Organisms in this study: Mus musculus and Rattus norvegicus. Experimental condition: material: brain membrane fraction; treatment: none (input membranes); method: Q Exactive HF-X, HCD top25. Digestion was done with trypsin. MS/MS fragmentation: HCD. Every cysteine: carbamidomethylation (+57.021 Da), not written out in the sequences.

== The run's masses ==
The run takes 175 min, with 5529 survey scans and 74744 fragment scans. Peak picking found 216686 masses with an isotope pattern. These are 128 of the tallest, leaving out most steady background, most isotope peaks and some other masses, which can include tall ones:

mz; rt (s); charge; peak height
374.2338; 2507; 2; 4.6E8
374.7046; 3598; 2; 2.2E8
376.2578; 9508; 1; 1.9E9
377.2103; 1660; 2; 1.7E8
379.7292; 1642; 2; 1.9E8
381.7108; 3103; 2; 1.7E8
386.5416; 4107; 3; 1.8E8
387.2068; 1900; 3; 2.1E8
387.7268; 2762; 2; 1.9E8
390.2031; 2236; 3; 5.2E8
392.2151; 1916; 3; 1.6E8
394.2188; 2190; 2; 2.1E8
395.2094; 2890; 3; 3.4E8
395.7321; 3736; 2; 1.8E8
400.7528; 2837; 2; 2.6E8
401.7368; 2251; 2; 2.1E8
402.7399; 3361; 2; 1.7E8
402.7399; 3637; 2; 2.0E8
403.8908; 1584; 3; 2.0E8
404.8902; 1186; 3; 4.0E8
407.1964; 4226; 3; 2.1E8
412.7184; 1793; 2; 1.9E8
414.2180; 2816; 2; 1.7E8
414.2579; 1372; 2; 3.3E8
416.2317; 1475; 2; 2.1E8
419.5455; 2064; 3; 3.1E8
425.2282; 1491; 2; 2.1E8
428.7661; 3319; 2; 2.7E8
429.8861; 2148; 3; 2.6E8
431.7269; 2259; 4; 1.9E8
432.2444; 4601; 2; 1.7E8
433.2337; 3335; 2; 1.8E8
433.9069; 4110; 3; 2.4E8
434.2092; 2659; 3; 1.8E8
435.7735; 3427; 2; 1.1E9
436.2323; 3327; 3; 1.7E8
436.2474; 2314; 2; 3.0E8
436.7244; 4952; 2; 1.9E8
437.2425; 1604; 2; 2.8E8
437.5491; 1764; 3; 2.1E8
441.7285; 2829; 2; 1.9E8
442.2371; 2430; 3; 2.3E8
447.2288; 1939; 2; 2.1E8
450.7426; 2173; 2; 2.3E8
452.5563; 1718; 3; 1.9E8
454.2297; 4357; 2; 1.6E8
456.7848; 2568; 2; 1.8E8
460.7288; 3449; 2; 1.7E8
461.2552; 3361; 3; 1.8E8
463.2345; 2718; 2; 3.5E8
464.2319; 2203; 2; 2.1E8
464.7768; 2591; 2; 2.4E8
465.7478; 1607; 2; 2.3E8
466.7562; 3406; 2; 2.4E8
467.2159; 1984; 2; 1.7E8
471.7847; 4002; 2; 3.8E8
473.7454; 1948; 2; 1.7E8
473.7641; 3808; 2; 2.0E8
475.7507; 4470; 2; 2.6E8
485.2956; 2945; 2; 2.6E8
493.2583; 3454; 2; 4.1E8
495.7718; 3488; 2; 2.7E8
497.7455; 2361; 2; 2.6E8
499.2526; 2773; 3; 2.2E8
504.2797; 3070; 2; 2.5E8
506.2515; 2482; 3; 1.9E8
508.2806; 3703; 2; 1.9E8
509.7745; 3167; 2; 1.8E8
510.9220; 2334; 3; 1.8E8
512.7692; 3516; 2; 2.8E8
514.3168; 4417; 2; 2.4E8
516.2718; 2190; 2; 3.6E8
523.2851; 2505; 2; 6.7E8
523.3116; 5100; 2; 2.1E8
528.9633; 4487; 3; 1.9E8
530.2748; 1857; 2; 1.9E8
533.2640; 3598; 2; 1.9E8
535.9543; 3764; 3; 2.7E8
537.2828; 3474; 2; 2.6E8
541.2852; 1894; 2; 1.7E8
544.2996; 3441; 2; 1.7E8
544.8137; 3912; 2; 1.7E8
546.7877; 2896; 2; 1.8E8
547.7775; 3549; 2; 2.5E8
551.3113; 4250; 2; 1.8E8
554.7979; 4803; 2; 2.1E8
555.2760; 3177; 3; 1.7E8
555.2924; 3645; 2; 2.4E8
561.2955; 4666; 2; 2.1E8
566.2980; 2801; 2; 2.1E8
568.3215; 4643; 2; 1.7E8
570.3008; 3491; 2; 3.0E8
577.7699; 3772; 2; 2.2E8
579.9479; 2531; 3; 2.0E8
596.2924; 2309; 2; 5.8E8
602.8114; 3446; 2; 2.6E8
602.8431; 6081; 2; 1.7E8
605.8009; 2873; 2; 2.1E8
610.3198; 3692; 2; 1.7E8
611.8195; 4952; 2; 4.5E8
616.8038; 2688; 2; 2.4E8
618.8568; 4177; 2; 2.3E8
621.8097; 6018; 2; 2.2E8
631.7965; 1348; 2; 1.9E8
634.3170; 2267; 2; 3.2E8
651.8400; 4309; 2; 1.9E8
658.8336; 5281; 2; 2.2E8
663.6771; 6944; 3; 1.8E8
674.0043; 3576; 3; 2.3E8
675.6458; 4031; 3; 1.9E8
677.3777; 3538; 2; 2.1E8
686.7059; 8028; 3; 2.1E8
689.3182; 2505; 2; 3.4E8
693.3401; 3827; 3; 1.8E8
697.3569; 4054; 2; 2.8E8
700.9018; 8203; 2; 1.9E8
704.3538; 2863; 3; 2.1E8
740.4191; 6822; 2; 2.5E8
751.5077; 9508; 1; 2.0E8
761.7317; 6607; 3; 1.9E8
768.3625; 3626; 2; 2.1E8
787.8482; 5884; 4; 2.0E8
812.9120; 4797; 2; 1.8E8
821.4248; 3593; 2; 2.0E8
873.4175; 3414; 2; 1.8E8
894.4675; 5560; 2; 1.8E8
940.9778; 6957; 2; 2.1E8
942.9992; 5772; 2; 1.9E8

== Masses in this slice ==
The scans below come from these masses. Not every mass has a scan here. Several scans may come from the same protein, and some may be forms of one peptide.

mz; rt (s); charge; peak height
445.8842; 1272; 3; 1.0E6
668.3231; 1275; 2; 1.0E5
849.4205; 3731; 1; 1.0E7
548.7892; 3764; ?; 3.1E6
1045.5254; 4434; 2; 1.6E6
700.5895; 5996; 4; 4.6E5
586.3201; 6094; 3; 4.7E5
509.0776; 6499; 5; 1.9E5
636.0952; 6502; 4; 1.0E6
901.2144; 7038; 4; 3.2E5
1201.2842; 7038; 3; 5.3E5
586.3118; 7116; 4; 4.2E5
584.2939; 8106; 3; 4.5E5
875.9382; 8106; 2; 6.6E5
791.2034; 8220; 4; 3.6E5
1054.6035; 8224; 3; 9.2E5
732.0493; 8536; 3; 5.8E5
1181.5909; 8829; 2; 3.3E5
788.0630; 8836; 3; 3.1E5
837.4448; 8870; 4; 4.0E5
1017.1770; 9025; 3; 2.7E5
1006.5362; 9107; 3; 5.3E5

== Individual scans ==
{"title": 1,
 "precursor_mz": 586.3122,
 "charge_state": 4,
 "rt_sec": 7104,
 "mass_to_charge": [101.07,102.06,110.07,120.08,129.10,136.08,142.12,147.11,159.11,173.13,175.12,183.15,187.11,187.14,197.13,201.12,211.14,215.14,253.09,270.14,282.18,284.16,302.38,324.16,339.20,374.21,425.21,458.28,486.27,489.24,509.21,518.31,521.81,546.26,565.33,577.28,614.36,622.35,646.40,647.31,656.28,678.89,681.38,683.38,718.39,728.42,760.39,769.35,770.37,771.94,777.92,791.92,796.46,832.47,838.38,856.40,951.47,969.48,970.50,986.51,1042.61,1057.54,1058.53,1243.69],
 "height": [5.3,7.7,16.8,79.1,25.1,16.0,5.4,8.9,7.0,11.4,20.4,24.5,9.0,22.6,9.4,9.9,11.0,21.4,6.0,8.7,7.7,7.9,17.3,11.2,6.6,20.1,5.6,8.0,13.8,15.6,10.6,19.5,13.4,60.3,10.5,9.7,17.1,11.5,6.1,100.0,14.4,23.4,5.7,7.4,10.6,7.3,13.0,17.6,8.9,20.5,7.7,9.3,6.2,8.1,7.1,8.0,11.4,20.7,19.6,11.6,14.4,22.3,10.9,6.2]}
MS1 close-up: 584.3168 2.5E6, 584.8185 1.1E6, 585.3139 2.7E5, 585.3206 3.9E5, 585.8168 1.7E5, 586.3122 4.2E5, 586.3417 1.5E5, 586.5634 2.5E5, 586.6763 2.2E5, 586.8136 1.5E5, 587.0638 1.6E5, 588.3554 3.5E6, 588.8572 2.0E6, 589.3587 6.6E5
Interpretation: HDQQFLSLKPIAGFITGDQAR - confident
Explained peaks:
m/z 101.07: immonium Q
m/z 110.07: immonium H
m/z 120.08: immonium F
m/z 173.13: internal LS-CO
m/z 175.12: y1
m/z 183.15: internal PI-CO
m/z 187.14: internal IT-CO
m/z 197.13: internal IT-H2O
m/z 201.12: internal LS
m/z 211.14: internal PI
m/z 215.14: internal IT
m/z 253.09: b2
m/z 282.18: internal PIA
m/z 324.16: y6^2+
m/z 339.20: internal PIAG
m/z 374.21: y3
m/z 486.27: internal PIAGF
m/z 489.24: y4
m/z 509.21: b4
m/z 546.26: y5
m/z 647.31: y6
m/z 656.28: b5
m/z 718.39: b13^2+
m/z 760.39: y7
m/z 769.35: b6
m/z 770.37: b6 13C
m/z 791.92: b14^2+
m/z 838.38: b7-H2O
m/z 856.40: b7
m/z 951.47: b8-H2O
m/z 969.48: b8
m/z 970.50: b8 13C

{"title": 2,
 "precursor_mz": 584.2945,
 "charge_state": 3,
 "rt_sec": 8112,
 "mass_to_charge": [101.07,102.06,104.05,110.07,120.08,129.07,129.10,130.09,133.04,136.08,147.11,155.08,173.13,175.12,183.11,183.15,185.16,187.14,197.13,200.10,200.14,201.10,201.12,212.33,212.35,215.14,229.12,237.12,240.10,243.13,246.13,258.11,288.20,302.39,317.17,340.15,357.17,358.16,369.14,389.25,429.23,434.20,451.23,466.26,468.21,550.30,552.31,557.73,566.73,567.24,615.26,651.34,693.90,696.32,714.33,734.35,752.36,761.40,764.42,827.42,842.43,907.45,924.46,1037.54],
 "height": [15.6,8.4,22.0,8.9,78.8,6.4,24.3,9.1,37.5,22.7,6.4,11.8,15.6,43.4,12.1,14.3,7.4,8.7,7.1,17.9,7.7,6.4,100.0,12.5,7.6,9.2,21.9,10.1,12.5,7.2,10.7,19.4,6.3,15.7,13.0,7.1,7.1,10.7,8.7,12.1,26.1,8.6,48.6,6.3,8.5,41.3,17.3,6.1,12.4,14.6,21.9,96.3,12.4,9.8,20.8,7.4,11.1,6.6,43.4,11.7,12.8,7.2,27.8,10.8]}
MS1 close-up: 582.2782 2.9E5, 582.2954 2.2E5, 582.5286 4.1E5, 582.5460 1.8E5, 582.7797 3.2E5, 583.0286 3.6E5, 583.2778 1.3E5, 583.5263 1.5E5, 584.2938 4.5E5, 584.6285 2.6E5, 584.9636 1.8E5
Interpretation: DLEQEVLCITVFER - confident
Explained peaks:
m/z 101.07: immonium Q
m/z 102.06: immonium E
m/z 120.08: immonium F
m/z 133.04: immonium C(cam)
m/z 175.12: y1
m/z 187.14: internal IT-CO
m/z 197.13: internal IT-H2O
m/z 201.12: a2
m/z 215.14: internal IT
m/z 229.12: b2
m/z 240.10: internal EQ-H2O
m/z 243.13: internal LE
m/z 258.11: internal EQ
m/z 317.17: y5-H2O^2+
m/z 340.15: b3-H2O
m/z 358.16: b3
m/z 434.20: y3-NH3
m/z 451.23: y3
m/z 468.21: b4-H2O
m/z 550.30: y4
m/z 615.26: b5
m/z 651.34: y5
m/z 696.32: b6-H2O
m/z 714.33: b6
m/z 764.42: y6
m/z 827.42: b7
m/z 924.46: y7
m/z 1037.54: y8

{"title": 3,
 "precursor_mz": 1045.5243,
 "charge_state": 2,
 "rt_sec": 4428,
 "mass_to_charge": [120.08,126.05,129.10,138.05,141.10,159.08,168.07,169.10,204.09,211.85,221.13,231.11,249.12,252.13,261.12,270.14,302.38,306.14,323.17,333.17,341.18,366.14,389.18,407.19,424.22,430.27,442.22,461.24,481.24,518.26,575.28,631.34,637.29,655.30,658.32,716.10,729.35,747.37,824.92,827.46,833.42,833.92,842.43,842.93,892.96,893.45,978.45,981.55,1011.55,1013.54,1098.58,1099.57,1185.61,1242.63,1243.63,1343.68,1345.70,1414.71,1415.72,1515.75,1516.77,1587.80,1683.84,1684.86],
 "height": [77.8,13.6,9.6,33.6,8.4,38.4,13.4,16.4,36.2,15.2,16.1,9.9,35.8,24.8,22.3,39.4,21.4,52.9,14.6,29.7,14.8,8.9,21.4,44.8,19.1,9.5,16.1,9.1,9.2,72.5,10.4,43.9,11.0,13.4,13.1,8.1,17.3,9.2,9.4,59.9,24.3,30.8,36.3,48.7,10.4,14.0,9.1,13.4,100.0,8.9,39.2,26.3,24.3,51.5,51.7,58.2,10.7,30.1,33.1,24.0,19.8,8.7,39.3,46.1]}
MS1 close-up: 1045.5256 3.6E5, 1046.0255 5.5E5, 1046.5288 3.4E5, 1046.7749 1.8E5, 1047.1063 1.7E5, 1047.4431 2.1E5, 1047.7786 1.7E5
Interpretation: SAFTPATATGSSPSPVLGQGEK - confident
Explained peaks:
m/z 120.08: immonium F
m/z 129.10: y1-H2O
m/z 141.10: internal PA-CO
m/z 159.08: b2
m/z 169.10: internal PA
m/z 221.13: internal FT-CO
m/z 231.11: internal FT-H2O
m/z 249.12: internal FT
m/z 252.13: internal TPA-H2O
m/z 270.14: internal TPA
m/z 306.14: b3
m/z 333.17: y3
m/z 341.18: internal PATA
m/z 389.18: b4-H2O
m/z 407.19: b4
m/z 442.22: internal PATAT
m/z 461.24: y4
m/z 518.26: y5
m/z 575.28: b6
m/z 631.34: y6
m/z 658.32: b7-H2O
m/z 729.35: b8-H2O
m/z 747.37: b8
m/z 827.46: y8
m/z 833.42: y18-H2O^2+
m/z 833.92: y18-NH3^2+
m/z 842.43: y18^2+
m/z 842.93: y18^2+ 13C
m/z 892.96: y19^2+
m/z 893.45: y19^2+ 13C
m/z 1011.55: y10
m/z 1098.58: y11
m/z 1185.61: y12
m/z 1242.63: y13
m/z 1243.63: y13 13C
m/z 1343.68: y14
m/z 1414.71: y15
m/z 1415.72: y15 13C
m/z 1515.75: y16
m/z 1516.77: y16 13C
m/z 1683.84: y18
m/z 1684.86: y18 13C

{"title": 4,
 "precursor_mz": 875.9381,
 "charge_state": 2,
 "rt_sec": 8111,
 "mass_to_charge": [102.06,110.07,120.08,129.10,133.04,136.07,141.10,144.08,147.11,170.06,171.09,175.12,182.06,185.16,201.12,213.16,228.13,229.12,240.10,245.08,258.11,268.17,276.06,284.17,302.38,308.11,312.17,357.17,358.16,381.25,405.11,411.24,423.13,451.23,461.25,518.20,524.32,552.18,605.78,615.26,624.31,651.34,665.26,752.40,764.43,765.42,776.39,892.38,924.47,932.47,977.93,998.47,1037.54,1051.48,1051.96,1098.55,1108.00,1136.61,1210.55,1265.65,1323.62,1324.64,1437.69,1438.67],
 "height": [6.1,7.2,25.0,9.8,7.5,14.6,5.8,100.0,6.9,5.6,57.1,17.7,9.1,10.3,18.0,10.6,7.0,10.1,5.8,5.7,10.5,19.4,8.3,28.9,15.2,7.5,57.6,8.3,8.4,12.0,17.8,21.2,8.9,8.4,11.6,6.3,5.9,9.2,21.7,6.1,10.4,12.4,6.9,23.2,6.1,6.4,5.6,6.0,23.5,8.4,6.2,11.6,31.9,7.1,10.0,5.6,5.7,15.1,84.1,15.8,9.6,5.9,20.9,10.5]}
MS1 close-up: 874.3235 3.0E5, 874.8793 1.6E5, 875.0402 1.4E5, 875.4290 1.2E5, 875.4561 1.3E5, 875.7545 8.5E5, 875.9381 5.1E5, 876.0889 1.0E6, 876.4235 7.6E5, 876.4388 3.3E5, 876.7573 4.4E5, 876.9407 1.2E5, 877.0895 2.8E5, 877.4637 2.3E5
Same neutral mass as scan 2, at another charge and at about the same time. Recurring here: that scan's b3, b5, y1, y3, y5, y6, y7 and y8.
Interpretation: DLEQEVLCITVFER - confident
Explained peaks:
m/z 102.06: immonium E
m/z 120.08: immonium F
m/z 133.04: immonium C(cam)
m/z 175.12: y1
m/z 201.12: a2
m/z 229.12: b2
m/z 357.17: internal QEV
m/z 358.16: b3
m/z 451.23: y3
m/z 615.26: b5
m/z 651.34: y5
m/z 764.43: y6
m/z 924.47: y7
m/z 1037.54: y8
m/z 1136.61: y9
m/z 1265.65: y10

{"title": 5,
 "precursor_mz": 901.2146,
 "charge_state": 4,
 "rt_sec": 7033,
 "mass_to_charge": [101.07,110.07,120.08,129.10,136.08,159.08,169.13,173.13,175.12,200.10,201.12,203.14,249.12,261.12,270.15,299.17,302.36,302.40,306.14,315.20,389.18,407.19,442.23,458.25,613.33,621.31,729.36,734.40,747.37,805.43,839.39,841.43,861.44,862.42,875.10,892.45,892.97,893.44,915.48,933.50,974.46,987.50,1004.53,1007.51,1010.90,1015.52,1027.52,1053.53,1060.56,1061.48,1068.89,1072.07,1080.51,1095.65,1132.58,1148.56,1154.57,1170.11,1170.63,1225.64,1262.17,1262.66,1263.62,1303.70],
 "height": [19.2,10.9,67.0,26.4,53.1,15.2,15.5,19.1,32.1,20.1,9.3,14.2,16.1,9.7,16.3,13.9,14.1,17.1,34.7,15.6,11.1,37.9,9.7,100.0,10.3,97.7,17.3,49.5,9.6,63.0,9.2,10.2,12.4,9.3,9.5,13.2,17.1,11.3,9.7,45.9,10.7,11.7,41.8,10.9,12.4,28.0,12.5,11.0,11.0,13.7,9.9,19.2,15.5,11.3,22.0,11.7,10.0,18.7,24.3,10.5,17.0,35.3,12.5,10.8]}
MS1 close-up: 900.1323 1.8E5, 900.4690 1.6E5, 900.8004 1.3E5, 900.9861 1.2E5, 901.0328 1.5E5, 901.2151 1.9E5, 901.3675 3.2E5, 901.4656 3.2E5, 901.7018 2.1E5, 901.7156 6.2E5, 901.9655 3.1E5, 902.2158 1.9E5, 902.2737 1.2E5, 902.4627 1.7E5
Against scan 3, the neutral mass is about 1511.80 Da heavier. Recurring here: that scan's b2, b3, b4 and b8.
Interpretation: SAFTPATATGSSPSPVLGQGEKVEGLQAQALYPWR - probable
Explained peaks:
m/z 101.07: immonium Q
m/z 120.08: immonium F
m/z 136.08: immonium Y
m/z 159.08: b2
m/z 175.12: y1
m/z 200.10: internal QA
m/z 249.12: internal FT
m/z 261.12: internal YP
m/z 270.15: internal TPA
m/z 299.17: internal LGQ
m/z 306.14: b3
m/z 389.18: b4-H2O
m/z 407.19: b4
m/z 442.23: internal PATAT
m/z 458.25: y3
m/z 621.31: y4
m/z 729.36: b8-H2O
m/z 734.40: y5
m/z 747.37: b8
m/z 805.43: y6
m/z 933.50: y7
m/z 974.46: b11-H2O
m/z 987.50: y8-NH3
m/z 1004.53: y8
m/z 1015.52: y18^2+
m/z 1027.52: b22-H2O^2+
m/z 1061.48: b12-H2O
m/z 1072.07: y19^2+
m/z 1132.58: y9
m/z 1170.11: y21^2+
m/z 1170.63: y21^2+ 13C
m/z 1262.17: y23^2+
m/z 1262.66: y23^2+ 13C

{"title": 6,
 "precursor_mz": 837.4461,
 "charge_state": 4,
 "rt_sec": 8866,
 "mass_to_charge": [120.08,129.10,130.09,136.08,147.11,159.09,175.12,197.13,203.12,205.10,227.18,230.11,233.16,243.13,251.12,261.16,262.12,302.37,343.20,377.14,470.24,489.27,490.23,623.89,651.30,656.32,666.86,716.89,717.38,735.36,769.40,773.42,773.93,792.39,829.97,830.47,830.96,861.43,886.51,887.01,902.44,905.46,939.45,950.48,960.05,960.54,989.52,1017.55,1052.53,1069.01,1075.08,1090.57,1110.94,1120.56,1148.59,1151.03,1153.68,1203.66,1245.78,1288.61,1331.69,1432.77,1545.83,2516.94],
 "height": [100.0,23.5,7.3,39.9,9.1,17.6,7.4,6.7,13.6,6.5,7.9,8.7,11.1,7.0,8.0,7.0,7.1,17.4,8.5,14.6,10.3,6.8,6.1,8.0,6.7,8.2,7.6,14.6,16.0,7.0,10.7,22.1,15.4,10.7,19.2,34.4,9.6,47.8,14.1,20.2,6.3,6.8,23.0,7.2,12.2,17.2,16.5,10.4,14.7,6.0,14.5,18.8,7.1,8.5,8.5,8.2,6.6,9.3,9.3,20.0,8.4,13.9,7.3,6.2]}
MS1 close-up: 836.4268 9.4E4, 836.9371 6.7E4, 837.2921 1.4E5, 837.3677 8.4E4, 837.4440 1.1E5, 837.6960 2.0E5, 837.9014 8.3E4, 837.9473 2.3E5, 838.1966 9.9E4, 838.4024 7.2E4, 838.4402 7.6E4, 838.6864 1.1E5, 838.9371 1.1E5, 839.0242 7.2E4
Interpretation: SNKELYGFLFNDFLLLTQITKPLGSSGTDK - confident
Explained peaks:
m/z 120.08: immonium F
m/z 129.10: y1-H2O
m/z 130.09: y1-NH3
m/z 136.08: immonium Y
m/z 147.11: y1
m/z 205.10: internal GF
m/z 227.18: internal LL
m/z 230.11: b4^2+
m/z 233.16: internal FL-CO
m/z 243.13: internal EL
m/z 261.16: internal FL
m/z 262.12: internal FN
m/z 343.20: internal LTQ
m/z 377.14: internal FND
m/z 470.24: b8^2+
m/z 489.27: internal DFLL
m/z 490.23: internal LFND
m/z 651.30: y7
m/z 716.89: y14^2+
m/z 717.38: y14^2+ 13C
m/z 735.36: b6
m/z 773.42: y15^2+
m/z 773.93: y15^2+ 13C
m/z 792.39: b7
m/z 829.97: y16^2+
m/z 830.47: y16^2+ 13C
m/z 830.96: y16^2+ 13C2
m/z 861.43: y9
m/z 886.51: y17^2+
m/z 887.01: y17^2+ 13C
m/z 939.45: b8
m/z 960.05: y18^2+
m/z 960.54: y18^2+ 13C
m/z 989.52: y10
m/z 1017.55: y19^2+
m/z 1052.53: b9
m/z 1090.57: y11
m/z 1120.56: b19-NH3^2+
m/z 1203.66: y12
m/z 1331.69: y13
m/z 1432.77: y14
m/z 1545.83: y15

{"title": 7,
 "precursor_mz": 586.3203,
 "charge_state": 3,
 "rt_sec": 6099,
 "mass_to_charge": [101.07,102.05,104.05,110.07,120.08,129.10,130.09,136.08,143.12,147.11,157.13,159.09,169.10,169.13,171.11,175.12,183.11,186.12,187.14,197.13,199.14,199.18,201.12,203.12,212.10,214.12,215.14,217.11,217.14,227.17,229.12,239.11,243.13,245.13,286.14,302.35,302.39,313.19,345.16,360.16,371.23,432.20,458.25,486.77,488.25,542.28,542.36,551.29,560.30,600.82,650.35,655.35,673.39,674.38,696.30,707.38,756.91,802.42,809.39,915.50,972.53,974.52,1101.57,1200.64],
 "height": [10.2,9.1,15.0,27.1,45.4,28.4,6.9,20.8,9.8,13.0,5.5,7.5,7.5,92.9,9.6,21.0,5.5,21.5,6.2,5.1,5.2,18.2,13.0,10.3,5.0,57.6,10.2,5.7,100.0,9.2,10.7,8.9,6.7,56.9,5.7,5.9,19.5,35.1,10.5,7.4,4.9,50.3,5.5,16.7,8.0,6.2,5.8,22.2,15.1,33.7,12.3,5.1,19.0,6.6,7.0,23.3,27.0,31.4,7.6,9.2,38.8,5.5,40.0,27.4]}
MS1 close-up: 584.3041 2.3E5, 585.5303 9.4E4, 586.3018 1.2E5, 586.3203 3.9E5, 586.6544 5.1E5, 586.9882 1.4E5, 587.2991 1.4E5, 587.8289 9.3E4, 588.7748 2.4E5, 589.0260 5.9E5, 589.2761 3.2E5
Interpretation: LMVNVVEGIELKPCR - confident
Explained peaks:
m/z 102.05: immonium E
m/z 104.05: immonium M
m/z 143.12: internal GI-CO
m/z 171.11: internal GI
m/z 175.12: y1
m/z 186.12: internal VN-CO
m/z 199.14: internal VV
m/z 201.12: internal VE-CO
m/z 214.12: internal VN
m/z 215.14: internal IE-CO
m/z 217.14: a2
m/z 229.12: internal VE
m/z 243.13: internal IE
m/z 245.13: b2
m/z 286.14: internal VEG
m/z 313.19: internal VNV
m/z 345.16: internal MVN
m/z 371.23: internal ELK
m/z 432.20: y3
m/z 458.25: b4
m/z 486.77: y8^2+
m/z 542.28: y9-H2O^2+
m/z 551.29: y9^2+
m/z 560.30: y4
m/z 600.82: y10^2+
m/z 650.35: y11^2+
m/z 673.39: y5
m/z 707.38: y12^2+
m/z 756.91: y13^2+
m/z 802.42: y6
m/z 915.50: y7
m/z 972.53: y8
m/z 1101.57: y9
m/z 1200.64: y10

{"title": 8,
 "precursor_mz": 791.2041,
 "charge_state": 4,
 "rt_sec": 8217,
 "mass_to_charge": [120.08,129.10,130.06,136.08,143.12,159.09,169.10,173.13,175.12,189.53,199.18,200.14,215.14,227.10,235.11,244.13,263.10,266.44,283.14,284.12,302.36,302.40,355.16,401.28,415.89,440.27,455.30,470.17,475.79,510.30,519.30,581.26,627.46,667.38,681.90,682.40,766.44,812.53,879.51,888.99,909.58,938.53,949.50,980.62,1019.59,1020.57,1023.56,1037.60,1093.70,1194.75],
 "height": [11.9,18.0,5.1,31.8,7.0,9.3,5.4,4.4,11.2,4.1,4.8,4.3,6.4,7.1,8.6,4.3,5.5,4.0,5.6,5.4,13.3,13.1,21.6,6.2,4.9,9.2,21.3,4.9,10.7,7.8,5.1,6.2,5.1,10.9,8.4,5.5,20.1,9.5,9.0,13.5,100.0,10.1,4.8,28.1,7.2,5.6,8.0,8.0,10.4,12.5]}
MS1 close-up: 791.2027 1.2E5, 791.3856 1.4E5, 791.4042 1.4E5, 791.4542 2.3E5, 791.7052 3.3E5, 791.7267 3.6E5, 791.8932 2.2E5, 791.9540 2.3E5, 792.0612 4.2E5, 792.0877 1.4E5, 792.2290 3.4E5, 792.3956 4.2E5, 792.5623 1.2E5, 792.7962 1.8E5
Interpretation: KPEIAQVIASYAATGPEQLTLAPGQLILIR - probable
Explained peaks:
m/z 136.08: immonium Y
m/z 169.10: b3-H2O^2+
m/z 175.12: y1
m/z 215.14: internal LT
m/z 227.10: internal PE
m/z 235.11: internal YA
m/z 244.13: internal AAT
m/z 283.14: internal PGQ
m/z 284.12: internal GPE
m/z 355.16: internal PEQ
m/z 401.28: y3
m/z 440.27: b8^2+
m/z 455.30: y8^2+
m/z 475.79: b9^2+
m/z 510.30: b10-H2O^2+
m/z 519.30: b10^2+
m/z 627.46: y5
m/z 667.38: b6
m/z 766.44: b7
m/z 812.53: y7
m/z 879.51: b8
m/z 909.58: y8
m/z 980.62: y9
m/z 1019.59: b10-H2O
m/z 1020.57: b10-NH3
m/z 1037.60: b10
m/z 1093.70: y10
m/z 1194.75: y11

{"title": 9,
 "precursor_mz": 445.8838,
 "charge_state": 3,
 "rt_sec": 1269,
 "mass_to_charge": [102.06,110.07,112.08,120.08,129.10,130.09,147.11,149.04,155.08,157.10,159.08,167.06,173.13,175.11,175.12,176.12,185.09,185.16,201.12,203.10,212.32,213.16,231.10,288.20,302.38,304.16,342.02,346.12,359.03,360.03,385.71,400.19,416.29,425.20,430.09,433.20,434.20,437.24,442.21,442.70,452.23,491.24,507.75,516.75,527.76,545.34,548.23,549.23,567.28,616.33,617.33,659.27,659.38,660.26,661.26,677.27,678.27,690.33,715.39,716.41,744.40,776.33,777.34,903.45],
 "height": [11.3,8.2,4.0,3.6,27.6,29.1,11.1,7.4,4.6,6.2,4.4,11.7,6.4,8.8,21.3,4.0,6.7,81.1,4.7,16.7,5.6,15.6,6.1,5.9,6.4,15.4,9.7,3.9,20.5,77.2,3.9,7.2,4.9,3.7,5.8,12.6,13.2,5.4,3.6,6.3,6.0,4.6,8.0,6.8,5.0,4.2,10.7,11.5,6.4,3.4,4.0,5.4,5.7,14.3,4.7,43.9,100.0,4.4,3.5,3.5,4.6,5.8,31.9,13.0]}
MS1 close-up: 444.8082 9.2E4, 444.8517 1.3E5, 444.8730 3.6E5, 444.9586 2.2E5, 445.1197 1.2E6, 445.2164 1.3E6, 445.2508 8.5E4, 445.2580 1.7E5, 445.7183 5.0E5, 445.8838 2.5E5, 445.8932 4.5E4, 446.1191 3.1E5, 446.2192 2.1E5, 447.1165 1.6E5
Interpretation: TTTEDENEKLR - confident
Explained peaks:
m/z 102.06: immonium E
m/z 175.11: a2
m/z 175.12: y1
m/z 176.12: y1 13C
m/z 185.09: b2-H2O
m/z 203.10: b2
m/z 288.20: y2
m/z 304.16: b3
m/z 346.12: internal TED
m/z 385.71: y6-H2O^2+
m/z 416.29: y3
m/z 433.20: b4
m/z 452.23: y7^2+
m/z 507.75: y8-H2O^2+
m/z 516.75: y8^2+
m/z 545.34: y4
m/z 548.23: b5
m/z 567.28: y9^2+
m/z 659.27: b6-H2O
m/z 659.38: y5
m/z 677.27: b6
m/z 903.45: y7

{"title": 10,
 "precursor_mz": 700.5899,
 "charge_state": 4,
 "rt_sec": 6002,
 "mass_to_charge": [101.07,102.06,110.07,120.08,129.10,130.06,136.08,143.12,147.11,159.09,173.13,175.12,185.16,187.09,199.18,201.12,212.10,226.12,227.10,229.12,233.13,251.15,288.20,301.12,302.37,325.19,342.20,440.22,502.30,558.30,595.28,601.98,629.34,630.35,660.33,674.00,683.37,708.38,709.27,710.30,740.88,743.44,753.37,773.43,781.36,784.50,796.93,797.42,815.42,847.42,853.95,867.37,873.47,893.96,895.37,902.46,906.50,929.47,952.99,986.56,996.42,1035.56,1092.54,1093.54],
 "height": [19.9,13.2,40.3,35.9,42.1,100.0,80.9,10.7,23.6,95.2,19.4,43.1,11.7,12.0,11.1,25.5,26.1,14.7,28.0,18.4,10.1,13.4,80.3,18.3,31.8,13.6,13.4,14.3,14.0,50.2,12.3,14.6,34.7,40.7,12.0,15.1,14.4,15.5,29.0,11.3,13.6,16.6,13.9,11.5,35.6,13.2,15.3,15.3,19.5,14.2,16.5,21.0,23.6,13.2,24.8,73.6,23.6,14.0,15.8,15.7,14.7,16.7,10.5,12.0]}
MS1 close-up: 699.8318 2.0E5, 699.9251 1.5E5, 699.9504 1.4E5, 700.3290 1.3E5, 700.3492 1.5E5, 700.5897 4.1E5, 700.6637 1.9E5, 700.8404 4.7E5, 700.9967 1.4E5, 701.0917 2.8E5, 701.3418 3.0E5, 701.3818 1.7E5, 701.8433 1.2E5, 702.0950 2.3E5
Interpretation: LHGDDNGWTPNLDSNKEYLQVDLR - confident
Explained peaks:
m/z 101.07: immonium Q
m/z 102.06: immonium E
m/z 110.07: immonium H
m/z 136.08: immonium Y
m/z 159.09: immonium W
m/z 175.12: y1
m/z 201.12: internal LD-CO
m/z 212.10: b4^2+
m/z 229.12: internal LD
m/z 251.15: b2
m/z 288.20: y2
m/z 325.19: internal PNL
m/z 440.22: internal PNLD
m/z 502.30: y4
m/z 601.98: y15^3+
m/z 630.35: y5
m/z 709.27: b7
m/z 743.44: y6
m/z 796.93: y13^2+
m/z 797.42: y13^2+ 13C
m/z 853.95: y14^2+
m/z 867.37: a8
m/z 893.96: y15-NH3^2+
m/z 895.37: b8
m/z 902.46: y15^2+
m/z 906.50: y7
m/z 952.99: y16^2+
m/z 996.42: b9
m/z 1035.56: y8

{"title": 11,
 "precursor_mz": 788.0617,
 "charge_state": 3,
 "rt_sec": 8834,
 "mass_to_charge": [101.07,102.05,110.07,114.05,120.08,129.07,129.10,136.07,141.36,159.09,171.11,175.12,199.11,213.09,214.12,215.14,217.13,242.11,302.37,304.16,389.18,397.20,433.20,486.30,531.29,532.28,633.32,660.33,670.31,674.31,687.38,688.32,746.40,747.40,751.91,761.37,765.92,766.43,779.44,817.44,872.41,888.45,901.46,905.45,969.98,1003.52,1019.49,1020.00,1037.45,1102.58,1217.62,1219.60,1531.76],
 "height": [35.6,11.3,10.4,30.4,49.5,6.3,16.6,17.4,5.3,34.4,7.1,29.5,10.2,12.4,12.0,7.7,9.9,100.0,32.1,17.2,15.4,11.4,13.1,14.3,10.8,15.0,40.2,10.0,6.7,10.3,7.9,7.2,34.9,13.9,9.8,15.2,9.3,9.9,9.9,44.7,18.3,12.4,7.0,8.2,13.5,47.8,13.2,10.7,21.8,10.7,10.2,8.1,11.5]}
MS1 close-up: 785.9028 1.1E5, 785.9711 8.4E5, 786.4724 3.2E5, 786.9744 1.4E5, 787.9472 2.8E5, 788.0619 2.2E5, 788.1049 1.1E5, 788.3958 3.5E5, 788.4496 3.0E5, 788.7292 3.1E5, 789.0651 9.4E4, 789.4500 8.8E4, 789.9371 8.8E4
Interpretation: (+42.01)-AQFPTPFGGSLDVWAITVEER - confident
Explained peaks:
m/z 101.07: immonium Q
m/z 102.05: immonium E
m/z 114.05: b1
m/z 120.08: immonium F
m/z 159.09: immonium W
m/z 171.11: internal PT-CO
m/z 175.12: y1
m/z 199.11: internal PT
m/z 214.12: a2
m/z 215.14: internal IT
m/z 242.11: b2
m/z 304.16: y2
m/z 389.18: b3
m/z 433.20: y3
m/z 532.28: y4
m/z 633.32: y5
m/z 746.40: y6
m/z 747.40: y6 13C
m/z 817.44: y7
m/z 1003.52: y8
m/z 1102.58: y9
m/z 1217.62: y10
m/z 1531.76: y14

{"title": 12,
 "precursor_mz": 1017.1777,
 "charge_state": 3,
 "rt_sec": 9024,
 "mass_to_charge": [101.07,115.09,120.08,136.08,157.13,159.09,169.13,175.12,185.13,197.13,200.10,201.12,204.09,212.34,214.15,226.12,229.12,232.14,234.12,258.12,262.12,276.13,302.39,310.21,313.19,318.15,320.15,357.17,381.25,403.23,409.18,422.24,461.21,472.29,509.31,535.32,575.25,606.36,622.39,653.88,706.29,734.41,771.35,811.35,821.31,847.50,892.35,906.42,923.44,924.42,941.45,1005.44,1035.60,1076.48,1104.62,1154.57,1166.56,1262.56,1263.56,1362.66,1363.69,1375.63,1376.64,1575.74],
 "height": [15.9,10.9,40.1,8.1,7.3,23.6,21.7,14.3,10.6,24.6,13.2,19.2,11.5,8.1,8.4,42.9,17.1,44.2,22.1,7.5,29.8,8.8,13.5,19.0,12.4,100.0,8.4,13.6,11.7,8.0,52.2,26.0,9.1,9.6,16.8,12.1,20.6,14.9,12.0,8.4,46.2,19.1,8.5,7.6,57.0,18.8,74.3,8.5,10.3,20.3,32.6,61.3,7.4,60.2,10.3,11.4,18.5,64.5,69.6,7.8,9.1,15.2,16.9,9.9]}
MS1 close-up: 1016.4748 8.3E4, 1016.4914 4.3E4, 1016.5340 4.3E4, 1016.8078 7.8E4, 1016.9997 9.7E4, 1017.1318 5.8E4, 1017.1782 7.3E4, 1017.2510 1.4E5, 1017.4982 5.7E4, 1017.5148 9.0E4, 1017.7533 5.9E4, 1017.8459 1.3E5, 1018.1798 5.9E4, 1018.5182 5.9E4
Interpretation: NFFFQSGLPQPVLAQIWALADMNNDGR - probable
Explained peaks:
m/z 101.07: immonium Q
m/z 120.08: immonium F
m/z 157.13: internal LA-CO
m/z 159.09: immonium W
m/z 169.13: internal PV-CO
m/z 175.12: y1
m/z 185.13: internal LA
m/z 197.13: internal PV
m/z 200.10: internal AQ
m/z 226.12: internal PQ
m/z 232.14: y2
m/z 234.12: a2
m/z 258.12: internal WA
m/z 262.12: b2
m/z 276.13: internal FQ
m/z 310.21: internal PVL
m/z 313.19: internal LAQ
m/z 381.25: internal PVLA
m/z 409.18: b3
m/z 422.24: internal PQPV
m/z 461.21: y4
m/z 509.31: internal PVLAQ
m/z 535.32: internal PQPVL
m/z 575.25: y5
m/z 606.36: internal PQPVLA
m/z 622.39: internal PVLAQI
m/z 706.29: y6
m/z 771.35: b6
m/z 811.35: b7-NH3
m/z 821.31: y7
m/z 892.35: y8
m/z 923.44: b8-H2O
m/z 924.42: b8-NH3
m/z 941.45: b8
m/z 1005.44: y9
m/z 1076.48: y10
m/z 1166.56: b10
m/z 1262.56: y11
m/z 1263.56: y11 13C
m/z 1362.66: b12
m/z 1375.63: y12
m/z 1376.64: y12 13C

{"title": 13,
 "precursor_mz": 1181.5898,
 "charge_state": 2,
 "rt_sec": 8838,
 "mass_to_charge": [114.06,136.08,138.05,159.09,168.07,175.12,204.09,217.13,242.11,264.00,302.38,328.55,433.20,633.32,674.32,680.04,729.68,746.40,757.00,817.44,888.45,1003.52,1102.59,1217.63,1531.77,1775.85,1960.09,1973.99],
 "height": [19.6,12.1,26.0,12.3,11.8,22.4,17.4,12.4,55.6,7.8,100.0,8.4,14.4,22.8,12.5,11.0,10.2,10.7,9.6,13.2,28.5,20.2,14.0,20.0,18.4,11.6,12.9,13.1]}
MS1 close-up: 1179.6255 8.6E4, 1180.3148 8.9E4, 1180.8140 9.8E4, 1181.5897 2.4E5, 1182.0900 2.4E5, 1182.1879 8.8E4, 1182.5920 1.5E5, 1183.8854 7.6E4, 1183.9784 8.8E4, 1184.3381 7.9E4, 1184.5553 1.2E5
The same neutral mass as scan 11, in a different charge state and at about the same time. The peaks in common include scan 11's y3, y5, y6, y7, y8, y9, y10 and y14.
Interpretation: (+42.01)-AQFPTPFGGSLDVWAITVEER - confident
Explained peaks:
m/z 114.06: b1
m/z 159.09: immonium W
m/z 175.12: y1
m/z 242.11: b2
m/z 433.20: y3
m/z 633.32: y5
m/z 746.40: y6
m/z 817.44: y7
m/z 1003.52: y8
m/z 1102.59: y9
m/z 1217.63: y10
m/z 1531.77: y14
m/z 1973.99: y18

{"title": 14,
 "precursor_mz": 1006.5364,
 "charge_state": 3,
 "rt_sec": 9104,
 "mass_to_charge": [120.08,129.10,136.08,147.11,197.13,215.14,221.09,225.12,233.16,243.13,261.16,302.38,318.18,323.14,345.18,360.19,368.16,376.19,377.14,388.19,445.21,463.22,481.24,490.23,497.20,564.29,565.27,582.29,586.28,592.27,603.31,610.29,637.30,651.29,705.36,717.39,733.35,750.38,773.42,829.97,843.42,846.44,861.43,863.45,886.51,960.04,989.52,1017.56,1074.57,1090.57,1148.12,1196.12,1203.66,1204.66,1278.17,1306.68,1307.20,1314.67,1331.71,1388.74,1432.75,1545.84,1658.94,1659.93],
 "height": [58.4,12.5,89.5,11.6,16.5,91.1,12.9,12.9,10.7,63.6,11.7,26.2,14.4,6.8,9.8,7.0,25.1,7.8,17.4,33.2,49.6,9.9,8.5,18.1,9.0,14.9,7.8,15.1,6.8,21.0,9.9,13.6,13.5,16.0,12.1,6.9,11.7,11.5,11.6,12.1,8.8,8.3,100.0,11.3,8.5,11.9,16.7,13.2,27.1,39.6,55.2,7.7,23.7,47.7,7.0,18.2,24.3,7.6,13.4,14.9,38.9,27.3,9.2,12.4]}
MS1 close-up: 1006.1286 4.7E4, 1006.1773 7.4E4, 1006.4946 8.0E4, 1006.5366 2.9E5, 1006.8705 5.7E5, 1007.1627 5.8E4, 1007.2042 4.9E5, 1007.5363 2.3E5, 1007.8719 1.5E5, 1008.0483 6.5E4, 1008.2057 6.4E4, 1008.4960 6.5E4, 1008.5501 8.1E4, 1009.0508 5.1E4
Against scan 6, this peptide measures about 329.17 Da lighter. Recurring here: that scan's y13, y14, y15, y15^2+, y16^2+, y17^2+, y18^2+ and y19^2+. Moved by the same mass: scan 6's b7 to 463.22 (b4 here), b8 to 610.29 (b5 here).
Interpretation: ELYGFLFNDFLLLTQITKPLGSSGTDK - confident
Explained peaks:
m/z 120.08: immonium F
m/z 129.10: y1-H2O
m/z 136.08: immonium Y
m/z 147.11: y1
m/z 215.14: a2
m/z 221.09: internal YG
m/z 225.12: b2-H2O
m/z 233.16: internal FL-CO
m/z 243.13: b2
m/z 261.16: internal FL
m/z 318.18: internal GFL
m/z 345.18: y3-H2O
m/z 368.16: internal YGF
m/z 376.19: internal DFL
m/z 377.14: internal FND
m/z 388.19: b3-H2O
m/z 445.21: b4-H2O
m/z 463.22: b4
m/z 481.24: internal LYGF
m/z 490.23: internal LFND
m/z 582.29: a5
m/z 592.27: b5-H2O
m/z 610.29: b5
m/z 651.29: y7
m/z 705.36: b6-H2O
m/z 773.42: y15^2+
m/z 829.97: y16^2+
m/z 843.42: y9-H2O
m/z 861.43: y9
m/z 886.51: y17^2+
m/z 960.04: y18^2+
m/z 989.52: y10
m/z 1017.56: y19^2+
m/z 1074.57: y20^2+
m/z 1090.57: y11
m/z 1148.12: y21^2+
m/z 1203.66: y12
m/z 1204.66: y22^2+
m/z 1314.67: y13-NH3
m/z 1331.71: y13
m/z 1432.75: y14
m/z 1545.84: y15
m/z 1658.94: y16
m/z 1659.93: y16 13C

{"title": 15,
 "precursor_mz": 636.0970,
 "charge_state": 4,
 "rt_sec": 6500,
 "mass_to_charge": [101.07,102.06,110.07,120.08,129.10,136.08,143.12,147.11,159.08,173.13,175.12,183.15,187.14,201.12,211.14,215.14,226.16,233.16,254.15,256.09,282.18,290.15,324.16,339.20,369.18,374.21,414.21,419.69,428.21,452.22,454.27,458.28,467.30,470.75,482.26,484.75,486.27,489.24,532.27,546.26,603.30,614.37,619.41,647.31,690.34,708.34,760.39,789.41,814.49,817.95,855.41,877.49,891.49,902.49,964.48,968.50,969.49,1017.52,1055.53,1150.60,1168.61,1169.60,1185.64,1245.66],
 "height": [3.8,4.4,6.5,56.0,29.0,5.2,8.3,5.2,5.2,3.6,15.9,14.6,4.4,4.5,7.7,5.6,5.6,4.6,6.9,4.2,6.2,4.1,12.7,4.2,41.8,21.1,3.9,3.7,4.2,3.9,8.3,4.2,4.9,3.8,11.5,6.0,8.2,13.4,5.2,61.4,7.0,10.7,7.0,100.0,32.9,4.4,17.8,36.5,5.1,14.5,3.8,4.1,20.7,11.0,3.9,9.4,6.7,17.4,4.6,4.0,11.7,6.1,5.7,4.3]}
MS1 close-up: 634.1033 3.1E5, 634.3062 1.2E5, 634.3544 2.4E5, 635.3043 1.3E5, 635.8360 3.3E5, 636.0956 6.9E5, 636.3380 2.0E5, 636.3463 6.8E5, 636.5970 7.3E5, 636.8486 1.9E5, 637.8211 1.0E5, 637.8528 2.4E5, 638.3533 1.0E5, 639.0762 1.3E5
Compared with scan 1, the neutral mass is about 199.14 Da heavier. Recurring here: that scan's y1, y3, y4, y5, y6, y6^2+ and y7. Shifted by that mass: scan 1's b2 to 452.22 (b4 here), b4 to 708.34 (b6 here), b5 to 855.41 (b7 here), b6 to 968.50 (b8 here), b7 to 1055.53 (b9 here).
Interpretation: AKHDQQFLSLKPIAGFITGDQAR - confident
Explained peaks:
m/z 101.07: immonium Q
m/z 110.07: immonium H
m/z 120.08: immonium F
m/z 159.08: internal TG
m/z 173.13: internal LS-CO
m/z 175.12: y1
m/z 183.15: internal PI-CO
m/z 187.14: internal IT-CO
m/z 201.12: internal LS
m/z 211.14: internal PI
m/z 215.14: internal IT
m/z 226.16: internal KP
m/z 282.18: internal PIA
m/z 324.16: y6^2+
m/z 339.20: internal PIAG
m/z 374.21: y3
m/z 419.69: b7-NH3^2+
m/z 428.21: b7^2+
m/z 452.22: b4
m/z 484.75: b8^2+
m/z 486.27: internal PIAGF
m/z 489.24: y4
m/z 546.26: y5
m/z 647.31: y6
m/z 708.34: b6
m/z 760.39: y7
m/z 817.95: b15^2+
m/z 855.41: b7
m/z 891.49: b16^2+
m/z 964.48: y9
m/z 968.50: b8
m/z 969.49: b8 13C
m/z 1017.52: y10-H2O
m/z 1055.53: b9
m/z 1150.60: b10-H2O
m/z 1168.61: b10
m/z 1169.60: b10 13C
m/z 1245.66: y12

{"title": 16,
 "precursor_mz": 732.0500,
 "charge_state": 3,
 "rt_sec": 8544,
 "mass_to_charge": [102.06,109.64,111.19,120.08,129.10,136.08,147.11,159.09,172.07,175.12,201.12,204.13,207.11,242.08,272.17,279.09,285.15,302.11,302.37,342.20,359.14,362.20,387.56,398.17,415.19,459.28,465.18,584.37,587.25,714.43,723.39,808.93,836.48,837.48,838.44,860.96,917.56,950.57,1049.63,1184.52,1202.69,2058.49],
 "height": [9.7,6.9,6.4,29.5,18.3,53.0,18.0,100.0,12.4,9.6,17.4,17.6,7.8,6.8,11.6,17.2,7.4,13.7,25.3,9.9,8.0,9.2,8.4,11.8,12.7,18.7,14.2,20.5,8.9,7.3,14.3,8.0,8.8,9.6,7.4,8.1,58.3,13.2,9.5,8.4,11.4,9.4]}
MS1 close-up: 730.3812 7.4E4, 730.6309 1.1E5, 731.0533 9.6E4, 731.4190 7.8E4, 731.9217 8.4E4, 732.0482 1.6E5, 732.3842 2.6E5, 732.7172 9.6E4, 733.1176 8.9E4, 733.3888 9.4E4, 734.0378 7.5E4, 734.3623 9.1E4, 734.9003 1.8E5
Interpretation: YDWLDIWDGIPHVGPLIGK - probable
Explained peaks:
m/z 129.10: y1-H2O
m/z 136.08: immonium Y
m/z 147.11: y1
m/z 159.09: immonium W
m/z 204.13: y2
m/z 279.09: b2
m/z 302.11: internal DW
m/z 342.20: internal LDI
m/z 359.14: internal WDG
m/z 415.19: internal DWL
m/z 459.28: y9^2+
m/z 465.18: b3
m/z 584.37: y6
m/z 917.56: y9
m/z 1202.69: y12
Further peaks fit a co-eluting peptide: GNLEVLLFTIQSK, 2+, precursor 731.42. Ions: b2 172.07, b3 285.15, y3 362.20, y6 723.39, y7 836.48

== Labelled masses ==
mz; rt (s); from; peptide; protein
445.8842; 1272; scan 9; TTTEDENEKLR; Mtcl3
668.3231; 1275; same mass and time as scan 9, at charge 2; TTTEDENEKLR; Mtcl3
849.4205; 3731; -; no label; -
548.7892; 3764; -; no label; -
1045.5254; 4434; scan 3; SAFTPATATGSSPSPVLGQGEK; Itsn1
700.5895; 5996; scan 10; LHGDDNGWTPNLDSNKEYLQVDLR; Nrp2
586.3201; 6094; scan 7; LMVNVVEGIELKPCR; Itsn1
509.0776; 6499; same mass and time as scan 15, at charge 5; AKHDQQFLSLKPIAGFITGDQAR; Itsn1
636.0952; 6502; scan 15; AKHDQQFLSLKPIAGFITGDQAR; Itsn1
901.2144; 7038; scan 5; SAFTPATATGSSPSPVLGQGEKVEGLQAQALYPWR; Itsn1
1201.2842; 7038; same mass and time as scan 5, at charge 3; SAFTPATATGSSPSPVLGQGEKVEGLQAQALYPWR; Itsn1
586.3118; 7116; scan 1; HDQQFLSLKPIAGFITGDQAR; Itsn1
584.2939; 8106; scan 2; DLEQEVLCITVFER; Itsn1
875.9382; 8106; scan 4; DLEQEVLCITVFER; Itsn1
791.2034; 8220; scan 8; KPEIAQVIASYAATGPEQLTLAPGQLILIR; Itsn1
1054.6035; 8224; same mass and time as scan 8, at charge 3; KPEIAQVIASYAATGPEQLTLAPGQLILIR; Itsn1
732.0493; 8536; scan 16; YDWLDIWDGIPHVGPLIGK; Nrp2
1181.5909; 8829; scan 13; (+42.01)-AQFPTPFGGSLDVWAITVEER; Itsn1
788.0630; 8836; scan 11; (+42.01)-AQFPTPFGGSLDVWAITVEER; Itsn1
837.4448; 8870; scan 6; SNKELYGFLFNDFLLLTQITKPLGSSGTDK; Itsn1
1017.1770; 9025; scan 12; NFFFQSGLPQPVLAQIWALADMNNDGR; Itsn1
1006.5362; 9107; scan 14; ELYGFLFNDFLLLTQITKPLGSSGTDK; Itsn1

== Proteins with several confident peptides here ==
- Scans 1, 2, 3, 4, 5, 6, 7, 8, 11, 12, 13, 14 and 15: 11 peptides of Intersectin-1 (Itsn1, Q9Z0R4). These scans cover residues 2-72, 884-918, 1068-1097, 1467-1496, 1591-1605 and 1646-1659 of its 1714 residues.
- Scans 10 and 16: 2 peptides of Neuropilin-2 (Nrp2, O35375). These scans cover residues 210-228 and 311-334 of its 931 residues.